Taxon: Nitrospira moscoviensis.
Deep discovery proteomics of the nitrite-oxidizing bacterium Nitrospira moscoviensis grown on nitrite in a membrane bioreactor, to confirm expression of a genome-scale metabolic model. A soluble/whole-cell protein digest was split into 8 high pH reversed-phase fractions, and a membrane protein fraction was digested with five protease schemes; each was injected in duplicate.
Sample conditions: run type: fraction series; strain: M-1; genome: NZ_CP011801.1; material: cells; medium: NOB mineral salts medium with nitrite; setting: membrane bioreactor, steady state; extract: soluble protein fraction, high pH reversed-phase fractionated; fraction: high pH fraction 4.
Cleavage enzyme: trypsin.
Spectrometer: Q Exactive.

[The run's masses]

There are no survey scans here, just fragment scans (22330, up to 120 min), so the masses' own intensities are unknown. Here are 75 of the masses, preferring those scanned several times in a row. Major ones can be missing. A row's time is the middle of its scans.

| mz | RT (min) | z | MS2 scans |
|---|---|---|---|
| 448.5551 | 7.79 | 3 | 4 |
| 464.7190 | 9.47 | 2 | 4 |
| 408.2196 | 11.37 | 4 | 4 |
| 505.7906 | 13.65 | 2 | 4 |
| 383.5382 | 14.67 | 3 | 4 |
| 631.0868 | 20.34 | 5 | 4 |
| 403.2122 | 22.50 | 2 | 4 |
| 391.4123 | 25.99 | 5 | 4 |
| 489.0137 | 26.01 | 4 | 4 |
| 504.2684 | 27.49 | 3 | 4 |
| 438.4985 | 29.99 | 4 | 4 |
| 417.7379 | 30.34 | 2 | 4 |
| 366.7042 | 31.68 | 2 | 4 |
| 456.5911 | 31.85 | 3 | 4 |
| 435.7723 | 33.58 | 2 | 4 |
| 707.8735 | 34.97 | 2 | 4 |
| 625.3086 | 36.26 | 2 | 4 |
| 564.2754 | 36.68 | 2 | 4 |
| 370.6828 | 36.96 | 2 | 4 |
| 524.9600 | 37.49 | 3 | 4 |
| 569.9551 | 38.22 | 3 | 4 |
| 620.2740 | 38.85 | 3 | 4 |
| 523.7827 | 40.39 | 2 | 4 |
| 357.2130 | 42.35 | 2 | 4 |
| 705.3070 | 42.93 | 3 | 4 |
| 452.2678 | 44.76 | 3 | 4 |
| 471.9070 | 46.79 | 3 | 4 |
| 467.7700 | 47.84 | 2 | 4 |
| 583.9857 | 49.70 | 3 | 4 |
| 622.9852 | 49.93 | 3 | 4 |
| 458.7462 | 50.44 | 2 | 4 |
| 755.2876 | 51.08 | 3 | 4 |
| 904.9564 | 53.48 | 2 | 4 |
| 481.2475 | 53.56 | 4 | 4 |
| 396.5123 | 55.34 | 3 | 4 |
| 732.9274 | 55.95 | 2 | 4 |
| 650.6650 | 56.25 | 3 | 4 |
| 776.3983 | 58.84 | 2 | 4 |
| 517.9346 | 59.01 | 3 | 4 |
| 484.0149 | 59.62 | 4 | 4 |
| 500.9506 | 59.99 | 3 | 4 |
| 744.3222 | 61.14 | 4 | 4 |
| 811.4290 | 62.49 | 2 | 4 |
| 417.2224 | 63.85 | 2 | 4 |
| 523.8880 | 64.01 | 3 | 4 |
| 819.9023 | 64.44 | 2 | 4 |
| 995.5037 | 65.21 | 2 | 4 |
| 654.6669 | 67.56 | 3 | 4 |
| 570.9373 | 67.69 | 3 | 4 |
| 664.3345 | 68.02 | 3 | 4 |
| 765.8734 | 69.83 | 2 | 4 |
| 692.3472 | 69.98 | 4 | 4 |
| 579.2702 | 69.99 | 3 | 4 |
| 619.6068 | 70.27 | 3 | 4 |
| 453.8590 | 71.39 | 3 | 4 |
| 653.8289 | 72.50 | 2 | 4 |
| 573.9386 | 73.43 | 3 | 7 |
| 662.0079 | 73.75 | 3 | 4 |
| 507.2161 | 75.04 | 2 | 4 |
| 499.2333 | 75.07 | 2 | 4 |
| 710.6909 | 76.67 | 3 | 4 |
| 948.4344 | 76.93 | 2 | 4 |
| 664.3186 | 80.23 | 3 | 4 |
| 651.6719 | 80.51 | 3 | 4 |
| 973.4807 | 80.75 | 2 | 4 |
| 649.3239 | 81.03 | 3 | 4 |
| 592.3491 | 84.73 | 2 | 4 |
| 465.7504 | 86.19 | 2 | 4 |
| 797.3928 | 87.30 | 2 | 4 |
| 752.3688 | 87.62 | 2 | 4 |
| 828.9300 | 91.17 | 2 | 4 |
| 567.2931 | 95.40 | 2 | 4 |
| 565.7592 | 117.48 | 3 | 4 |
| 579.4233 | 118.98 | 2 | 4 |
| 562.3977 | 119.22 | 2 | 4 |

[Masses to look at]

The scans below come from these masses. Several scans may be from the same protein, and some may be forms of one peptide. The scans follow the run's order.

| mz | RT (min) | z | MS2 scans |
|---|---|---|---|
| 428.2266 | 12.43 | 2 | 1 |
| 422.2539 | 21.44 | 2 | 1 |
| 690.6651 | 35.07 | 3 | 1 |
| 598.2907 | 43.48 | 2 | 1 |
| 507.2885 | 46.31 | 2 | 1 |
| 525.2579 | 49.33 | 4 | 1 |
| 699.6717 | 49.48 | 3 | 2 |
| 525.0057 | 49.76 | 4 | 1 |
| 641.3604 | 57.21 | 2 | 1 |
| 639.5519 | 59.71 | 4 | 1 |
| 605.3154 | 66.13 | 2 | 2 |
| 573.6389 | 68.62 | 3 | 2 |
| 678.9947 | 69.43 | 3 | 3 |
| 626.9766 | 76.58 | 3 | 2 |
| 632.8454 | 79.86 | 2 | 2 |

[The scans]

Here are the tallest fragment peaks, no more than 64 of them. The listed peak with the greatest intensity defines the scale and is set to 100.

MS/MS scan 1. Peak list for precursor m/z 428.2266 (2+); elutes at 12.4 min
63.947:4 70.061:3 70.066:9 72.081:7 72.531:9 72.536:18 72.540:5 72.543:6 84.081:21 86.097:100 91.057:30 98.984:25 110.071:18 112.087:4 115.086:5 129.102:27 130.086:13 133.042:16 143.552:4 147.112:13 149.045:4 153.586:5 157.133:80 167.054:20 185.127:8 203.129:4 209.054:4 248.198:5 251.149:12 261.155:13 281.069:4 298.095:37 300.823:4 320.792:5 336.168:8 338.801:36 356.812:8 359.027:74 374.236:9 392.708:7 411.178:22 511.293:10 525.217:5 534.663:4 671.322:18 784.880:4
Interpretation: unknown

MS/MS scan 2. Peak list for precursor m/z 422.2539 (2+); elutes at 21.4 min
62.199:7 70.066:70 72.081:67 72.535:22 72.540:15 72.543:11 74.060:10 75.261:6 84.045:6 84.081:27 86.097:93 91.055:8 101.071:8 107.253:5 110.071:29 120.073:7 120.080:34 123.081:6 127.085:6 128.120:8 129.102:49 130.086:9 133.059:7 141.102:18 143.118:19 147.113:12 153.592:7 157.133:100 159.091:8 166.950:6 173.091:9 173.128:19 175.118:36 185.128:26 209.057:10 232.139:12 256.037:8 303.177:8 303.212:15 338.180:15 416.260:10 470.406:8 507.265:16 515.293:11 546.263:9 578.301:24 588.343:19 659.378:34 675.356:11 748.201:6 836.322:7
Interpretation: AIATALQR
Match confidence: secure
Alternatives: none
Explained peaks:
74.060,Imm-T
84.045,Imm-Q-NH3
86.097,Imm-L/I
101.071,Imm-Q
157.133,a2
175.118,y1
185.128,b2
303.177,y2
416.260,y3
588.343,y5
659.378,y6

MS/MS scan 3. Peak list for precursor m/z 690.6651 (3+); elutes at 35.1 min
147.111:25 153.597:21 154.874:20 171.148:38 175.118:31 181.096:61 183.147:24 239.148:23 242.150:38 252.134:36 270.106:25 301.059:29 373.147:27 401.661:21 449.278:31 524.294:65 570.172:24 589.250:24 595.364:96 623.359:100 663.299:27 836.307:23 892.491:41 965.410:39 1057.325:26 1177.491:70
Interpretation: none found

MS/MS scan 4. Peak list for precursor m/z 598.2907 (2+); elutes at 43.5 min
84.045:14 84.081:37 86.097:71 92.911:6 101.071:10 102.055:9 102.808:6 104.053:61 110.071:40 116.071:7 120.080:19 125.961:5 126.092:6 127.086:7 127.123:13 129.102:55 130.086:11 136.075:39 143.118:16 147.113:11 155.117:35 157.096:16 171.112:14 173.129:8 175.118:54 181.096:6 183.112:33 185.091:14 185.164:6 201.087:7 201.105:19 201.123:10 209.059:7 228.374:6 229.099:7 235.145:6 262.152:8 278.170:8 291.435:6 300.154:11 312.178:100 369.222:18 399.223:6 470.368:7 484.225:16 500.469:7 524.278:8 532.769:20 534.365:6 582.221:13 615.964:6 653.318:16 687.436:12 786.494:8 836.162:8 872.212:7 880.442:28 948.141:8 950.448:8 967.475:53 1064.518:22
Interpretation: MPSGGLEYVSR
Match confidence: secure
Alternatives: none
Explained peaks:
84.045,Imm-E-H2O
86.097,Imm-L/I
102.055,Imm-E
104.053,Imm-M
136.075,Imm-Y
175.118,y1
201.105,a2
229.099,b2
262.152,y2
300.154,internal GLE
524.278,y4
532.769,y10++
653.318,y5
880.442,y8
950.448,y9-NH3
967.475,y9
1064.518,y10

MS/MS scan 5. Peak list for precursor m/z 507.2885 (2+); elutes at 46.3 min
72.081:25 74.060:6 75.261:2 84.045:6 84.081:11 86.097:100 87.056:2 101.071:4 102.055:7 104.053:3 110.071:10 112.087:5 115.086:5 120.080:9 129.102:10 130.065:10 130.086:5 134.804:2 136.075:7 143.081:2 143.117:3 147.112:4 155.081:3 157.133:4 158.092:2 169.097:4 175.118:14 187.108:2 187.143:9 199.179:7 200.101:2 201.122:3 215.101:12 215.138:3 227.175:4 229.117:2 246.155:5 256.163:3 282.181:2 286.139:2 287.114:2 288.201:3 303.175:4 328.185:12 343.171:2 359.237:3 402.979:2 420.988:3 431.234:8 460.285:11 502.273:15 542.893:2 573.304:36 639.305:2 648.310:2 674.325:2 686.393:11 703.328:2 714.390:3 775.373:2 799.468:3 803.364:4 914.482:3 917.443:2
Interpretation: VDLLAAAQRG
Match confidence: secure
Alternatives: none
Explained peaks:
72.081,Imm-V
84.045,Imm-Q-NH3
86.097,Imm-L/I
101.071,Imm-Q
112.087,Imm-R-NH3
115.086,internal AA-CO
143.081,internal AA
187.108,a2
199.179,internal LL-CO
200.101,internal AQ
201.122,internal DL-CO
215.101,b2
227.175,internal LL
229.117,internal DL
256.163,internal LAA
328.185,b3
343.171,y3-NH3
431.234,y4
502.273,y5
573.304,y6
686.393,y7
799.468,y8
914.482,y9

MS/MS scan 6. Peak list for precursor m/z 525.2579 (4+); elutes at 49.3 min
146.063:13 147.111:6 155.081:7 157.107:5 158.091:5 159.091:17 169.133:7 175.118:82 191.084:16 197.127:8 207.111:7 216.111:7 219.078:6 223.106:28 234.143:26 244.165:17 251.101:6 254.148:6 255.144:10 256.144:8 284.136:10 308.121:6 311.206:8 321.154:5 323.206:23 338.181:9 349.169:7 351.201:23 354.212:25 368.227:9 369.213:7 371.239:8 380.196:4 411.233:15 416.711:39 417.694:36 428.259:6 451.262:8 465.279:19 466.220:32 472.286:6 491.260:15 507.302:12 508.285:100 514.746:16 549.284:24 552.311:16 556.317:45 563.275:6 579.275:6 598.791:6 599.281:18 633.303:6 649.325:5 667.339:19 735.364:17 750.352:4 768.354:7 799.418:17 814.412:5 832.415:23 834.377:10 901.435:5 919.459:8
Interpretation: DGHAERPAPPPASFDTLYR at M+1
Match confidence: secure
Alternatives: none
Explained peaks:
157.107,y1-H2O
158.091,y1-NH3
175.118,y1
321.154,y2-NH3
338.181,y2
417.694,b8++
451.262,y3
466.220,b9++
514.746,b10++
552.311,y4
563.275,b11++
598.791,b12++
633.303,b13-H2O++
649.325,y5-H2O
667.339,y5
814.412,y6
834.377,b8
901.435,y7

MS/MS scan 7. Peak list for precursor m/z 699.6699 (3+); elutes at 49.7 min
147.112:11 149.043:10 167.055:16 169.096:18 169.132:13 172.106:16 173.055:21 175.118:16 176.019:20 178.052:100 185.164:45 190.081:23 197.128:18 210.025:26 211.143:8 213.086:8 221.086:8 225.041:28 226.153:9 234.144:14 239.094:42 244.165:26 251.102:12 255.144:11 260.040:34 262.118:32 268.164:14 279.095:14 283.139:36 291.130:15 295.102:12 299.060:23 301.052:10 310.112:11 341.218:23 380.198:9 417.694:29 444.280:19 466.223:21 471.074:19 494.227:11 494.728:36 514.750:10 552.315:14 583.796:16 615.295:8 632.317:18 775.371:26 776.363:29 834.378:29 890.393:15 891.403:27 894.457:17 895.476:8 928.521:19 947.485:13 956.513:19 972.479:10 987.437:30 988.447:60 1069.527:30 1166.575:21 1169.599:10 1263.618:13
Interpretation: DGHAERPAPPPASFDTLYR
Match confidence: probable
Alternatives: none
Explained peaks:
173.055,b2
175.118,y1
310.112,b3
417.694,b8++
466.223,b9++
514.750,b10++
552.315,y4
583.796,y10++
632.317,y11++
834.378,b8
894.457,y16++
972.479,y8
1069.527,y9
1166.575,y10
1263.618,y11

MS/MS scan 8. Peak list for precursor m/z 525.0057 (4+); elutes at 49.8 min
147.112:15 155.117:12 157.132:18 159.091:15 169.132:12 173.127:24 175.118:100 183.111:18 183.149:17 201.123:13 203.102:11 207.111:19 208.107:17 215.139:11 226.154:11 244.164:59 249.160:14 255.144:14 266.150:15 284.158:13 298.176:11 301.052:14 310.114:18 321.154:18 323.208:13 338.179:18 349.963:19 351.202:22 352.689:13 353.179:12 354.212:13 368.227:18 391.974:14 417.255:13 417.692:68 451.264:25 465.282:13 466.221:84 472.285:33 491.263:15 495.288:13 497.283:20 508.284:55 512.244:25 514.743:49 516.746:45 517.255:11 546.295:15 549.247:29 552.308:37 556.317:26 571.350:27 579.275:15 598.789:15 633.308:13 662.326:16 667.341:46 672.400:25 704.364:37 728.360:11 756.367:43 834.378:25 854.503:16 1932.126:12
The same neutral mass as scan 7, in a different charge state and at about the same time. Shared peaks include that scan's b3, b8, b8++, b9++, b10++, y1 and y4.
Interpretation: DGHAERPAPPPASFDTLYR
Match confidence: secure
Alternatives: none
Explained peaks:
175.118,y1
266.150,internal PAP
310.114,b3
321.154,y2-NH3
338.179,y2
353.179,internal PPAS
417.692,b8++
451.264,y3
466.221,b9++
514.743,b10++
552.308,y4
598.789,b12++
633.308,b13-H2O++
667.341,y5
834.378,b8

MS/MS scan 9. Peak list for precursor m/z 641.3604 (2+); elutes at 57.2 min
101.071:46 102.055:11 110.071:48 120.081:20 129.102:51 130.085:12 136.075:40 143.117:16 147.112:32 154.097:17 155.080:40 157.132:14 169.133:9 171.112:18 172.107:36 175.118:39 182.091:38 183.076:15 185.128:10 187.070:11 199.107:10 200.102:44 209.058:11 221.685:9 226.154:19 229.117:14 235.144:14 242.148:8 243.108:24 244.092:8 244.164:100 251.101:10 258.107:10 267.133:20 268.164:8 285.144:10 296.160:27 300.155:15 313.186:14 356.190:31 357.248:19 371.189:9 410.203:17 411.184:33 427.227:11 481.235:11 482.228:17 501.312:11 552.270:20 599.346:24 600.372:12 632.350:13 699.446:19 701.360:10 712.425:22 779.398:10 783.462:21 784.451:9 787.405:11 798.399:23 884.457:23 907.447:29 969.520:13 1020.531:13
Interpretation: QALDAAINQLPK
Match confidence: secure
Alternatives: none
Explained peaks:
101.071,a1
129.102,y1-H2O
130.085,y1-NH3
147.112,y1
157.132,internal AL-CO
172.107,a2
182.091,b2-H2O
183.076,b2-NH3
185.128,internal AL
187.070,internal DA
200.102,b2
226.154,y2-H2O
229.117,internal LD
242.148,internal QL
243.108,internal NQ
244.164,y2
258.107,internal DAA
296.160,b3-NH3
300.155,internal ALD
313.186,b3
356.190,internal INQ
357.248,y3
371.189,internal ALDA
410.203,b4-H2O
411.184,b4-NH3
427.227,internal AINQ
481.235,b5-H2O
482.228,b5-NH3
552.270,b6-H2O
599.346,y5
632.350,parent-H2O++
712.425,y6
779.398,b8-H2O
783.462,y7
907.447,b9-H2O
969.520,y9
1020.531,b10-H2O

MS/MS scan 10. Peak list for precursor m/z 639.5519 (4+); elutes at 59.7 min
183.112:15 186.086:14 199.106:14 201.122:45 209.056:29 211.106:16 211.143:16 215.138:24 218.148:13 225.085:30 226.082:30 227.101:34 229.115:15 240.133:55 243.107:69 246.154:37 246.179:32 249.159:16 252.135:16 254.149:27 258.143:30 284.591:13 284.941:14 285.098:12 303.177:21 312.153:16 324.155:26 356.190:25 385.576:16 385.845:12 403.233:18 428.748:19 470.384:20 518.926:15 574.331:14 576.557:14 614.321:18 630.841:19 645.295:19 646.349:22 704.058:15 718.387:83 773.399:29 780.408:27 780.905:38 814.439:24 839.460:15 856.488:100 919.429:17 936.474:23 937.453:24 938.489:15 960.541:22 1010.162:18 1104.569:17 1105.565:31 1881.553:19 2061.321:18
Interpretation: not identified

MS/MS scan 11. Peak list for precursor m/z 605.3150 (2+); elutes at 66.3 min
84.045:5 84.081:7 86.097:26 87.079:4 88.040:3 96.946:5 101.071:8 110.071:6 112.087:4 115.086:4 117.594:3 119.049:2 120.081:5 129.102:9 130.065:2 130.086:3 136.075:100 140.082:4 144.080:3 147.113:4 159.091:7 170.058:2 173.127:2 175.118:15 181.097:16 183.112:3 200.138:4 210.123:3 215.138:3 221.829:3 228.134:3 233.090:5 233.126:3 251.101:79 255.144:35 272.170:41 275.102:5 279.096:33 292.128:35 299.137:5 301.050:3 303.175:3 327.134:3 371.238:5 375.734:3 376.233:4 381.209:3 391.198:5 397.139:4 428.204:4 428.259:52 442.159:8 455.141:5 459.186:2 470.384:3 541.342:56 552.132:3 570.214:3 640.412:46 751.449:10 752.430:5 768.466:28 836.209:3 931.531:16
Interpretation: DYYQVLGVPR
Match confidence: secure
Alternatives: none
Explained peaks:
84.045,Imm-Q-NH3
86.097,Imm-L/I
88.040,a1
101.071,Imm-Q
112.087,Imm-R-NH3
136.075,Imm-Y
175.118,y1
200.138,internal QV-CO
228.134,internal QV
251.101,a2
255.144,y2-NH3
272.170,y2
279.096,b2
292.128,internal YQ
299.137,internal YY-CO
327.134,internal YY
371.238,y3
391.198,internal YQV
428.259,y4
442.159,b3
541.342,y5
570.214,b4
640.412,y6
751.449,y7-NH3
768.466,y7
931.531,y8

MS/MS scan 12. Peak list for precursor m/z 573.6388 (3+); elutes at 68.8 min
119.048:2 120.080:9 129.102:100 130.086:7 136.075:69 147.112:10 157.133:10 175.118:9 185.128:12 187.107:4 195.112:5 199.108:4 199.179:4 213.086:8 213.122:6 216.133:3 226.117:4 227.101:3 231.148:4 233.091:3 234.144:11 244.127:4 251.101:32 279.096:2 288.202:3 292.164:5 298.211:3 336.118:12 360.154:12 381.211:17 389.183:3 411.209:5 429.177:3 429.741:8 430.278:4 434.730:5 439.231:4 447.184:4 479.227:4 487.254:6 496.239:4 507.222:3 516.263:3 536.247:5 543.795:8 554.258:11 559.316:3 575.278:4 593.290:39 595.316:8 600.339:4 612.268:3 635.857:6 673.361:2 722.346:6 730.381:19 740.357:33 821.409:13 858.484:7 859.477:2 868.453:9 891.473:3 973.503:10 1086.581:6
Interpretation: DGYLAILDKGNEAAIR
Match confidence: secure
Alternatives: none
Explained peaks:
136.075,Imm-Y
175.118,y1
288.202,y2
298.211,internal LAI
336.118,b3
429.741,y8++
430.278,y4
487.254,y9++
543.795,y10++
559.316,y5
600.339,y11++
635.857,y12++
673.361,y6
730.381,y7
973.503,y9
1086.581,y10

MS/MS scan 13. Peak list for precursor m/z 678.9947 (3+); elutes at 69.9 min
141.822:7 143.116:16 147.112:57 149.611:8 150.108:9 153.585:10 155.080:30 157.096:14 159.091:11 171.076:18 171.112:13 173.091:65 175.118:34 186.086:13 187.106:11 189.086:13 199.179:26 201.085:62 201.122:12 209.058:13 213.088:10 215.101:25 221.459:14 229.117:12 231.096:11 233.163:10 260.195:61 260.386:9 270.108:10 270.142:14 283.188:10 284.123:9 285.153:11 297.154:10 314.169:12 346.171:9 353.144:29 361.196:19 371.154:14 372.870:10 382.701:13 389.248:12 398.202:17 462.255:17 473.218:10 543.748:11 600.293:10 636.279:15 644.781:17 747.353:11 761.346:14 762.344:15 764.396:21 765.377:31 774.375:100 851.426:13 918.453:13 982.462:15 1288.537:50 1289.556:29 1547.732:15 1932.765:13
Interpretation: AETSVPGSMREEWLSDLK
Match confidence: probable
Alternatives: none
Explained peaks:
147.112,y1
159.091,Imm-W
173.091,a2
201.085,b2
260.195,y2
284.123,b3-H2O
371.154,b4-H2O
462.255,y4
765.377,y13-H2O++
774.375,y13++
982.462,y17++
1547.732,y13

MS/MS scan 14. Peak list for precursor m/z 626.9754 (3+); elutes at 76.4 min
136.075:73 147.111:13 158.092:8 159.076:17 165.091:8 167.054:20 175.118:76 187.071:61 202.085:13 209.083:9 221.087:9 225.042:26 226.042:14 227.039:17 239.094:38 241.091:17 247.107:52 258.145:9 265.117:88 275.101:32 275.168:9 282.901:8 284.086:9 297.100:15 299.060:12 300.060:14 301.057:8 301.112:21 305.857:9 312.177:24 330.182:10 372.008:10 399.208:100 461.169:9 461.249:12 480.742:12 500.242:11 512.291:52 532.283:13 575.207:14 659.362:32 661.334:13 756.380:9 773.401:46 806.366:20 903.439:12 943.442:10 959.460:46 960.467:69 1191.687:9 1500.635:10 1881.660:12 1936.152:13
Interpretation: KQSDEAFLGEIEAWQK
Match confidence: probable
Alternatives: none
Explained peaks:
147.111,y1
258.145,y2-NH3
275.168,y2
461.249,y3
480.742,y8++
532.283,y4
661.334,y5
806.366,b7
903.439,y7
943.442,y8-NH3
959.460,b9-NH3
960.467,y8

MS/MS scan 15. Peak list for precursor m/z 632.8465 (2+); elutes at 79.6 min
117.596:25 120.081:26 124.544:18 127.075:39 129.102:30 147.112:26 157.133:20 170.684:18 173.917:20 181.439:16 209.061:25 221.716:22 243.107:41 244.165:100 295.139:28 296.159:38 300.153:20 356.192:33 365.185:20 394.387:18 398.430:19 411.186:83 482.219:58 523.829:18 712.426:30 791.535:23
Relative to scan 9, this peptide measures about 17.03 Da lighter. Recurring here: that scan's y1, y2 and y6. Moved by the same mass: scan 9's b3 to 296.159.
Interpretation: (-17.03)-QALDAAINQLPK
Match confidence: secure
Alternatives: none
Explained peaks:
129.102,y1-H2O
147.112,y1
243.107,internal NQ
244.165,y2
296.159,b3
300.153,internal ALD
356.192,internal INQ
411.186,b4
482.219,b5
712.426,y6

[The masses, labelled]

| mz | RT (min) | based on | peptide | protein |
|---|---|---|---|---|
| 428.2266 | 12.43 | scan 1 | unlabelled | - |
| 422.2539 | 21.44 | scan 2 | AIATALQR | Putative ATP-dependent DNA helicase Lhr (A0A0K2G950) |
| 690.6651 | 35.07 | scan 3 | unlabelled | - |
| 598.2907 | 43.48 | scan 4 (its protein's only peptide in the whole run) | MPSGGLEYVSR | Putative Response regulator, CheY-like (A0A0K2GHN0) (rests on one peptide) |
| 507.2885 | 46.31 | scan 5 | VDLLAAAQRG | dnaJ |
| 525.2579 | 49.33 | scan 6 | DGHAERPAPPPASFDTLYR at M+1 | Putative RNA polymerase sigma-E factor (Sigma-24) (A0A0K2GJ48) |
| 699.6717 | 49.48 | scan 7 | DGHAERPAPPPASFDTLYR | Putative RNA polymerase sigma-E factor (Sigma-24) (A0A0K2GJ48) |
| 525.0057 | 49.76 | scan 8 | DGHAERPAPPPASFDTLYR | Putative RNA polymerase sigma-E factor (Sigma-24) (A0A0K2GJ48) |
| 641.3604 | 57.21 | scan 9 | QALDAAINQLPK | Putative RNA polymerase sigma-E factor (Sigma-24) (A0A0K2GJ48) |
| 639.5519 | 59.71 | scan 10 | unlabelled | - |
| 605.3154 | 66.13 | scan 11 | DYYQVLGVPR | dnaJ |
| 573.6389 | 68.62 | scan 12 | DGYLAILDKGNEAAIR | Putative Outer membrane chaperone Skp (A0A0K2GG53) |
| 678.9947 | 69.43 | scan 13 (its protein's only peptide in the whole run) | AETSVPGSMREEWLSDLK | DUF3501 domain-containing protein (A0A0K2GIE2) (rests on one peptide) |
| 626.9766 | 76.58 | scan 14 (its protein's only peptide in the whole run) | KQSDEAFLGEIEAWQK | Uncharacterized protein (A0A0K2G7L3) (rests on one peptide) |
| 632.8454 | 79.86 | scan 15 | (-17.03)-QALDAAINQLPK | Putative RNA polymerase sigma-E factor (Sigma-24) (A0A0K2GJ48) |

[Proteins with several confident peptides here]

- Scans 5 and 11: 2 peptides of Chaperone protein DnaJ (dnaJ, A0A0K2GHP4). These scans cover residues 7-16 and 336-345 of its 345 residues.
- Scans 6, 7, 8, 9 and 15: 2 peptides of Putative RNA polymerase sigma-E factor (Sigma-24) (NITMOv2_4588, A0A0K2GJ48). These scans cover residues 10-28 and 134-145 of its 207 residues.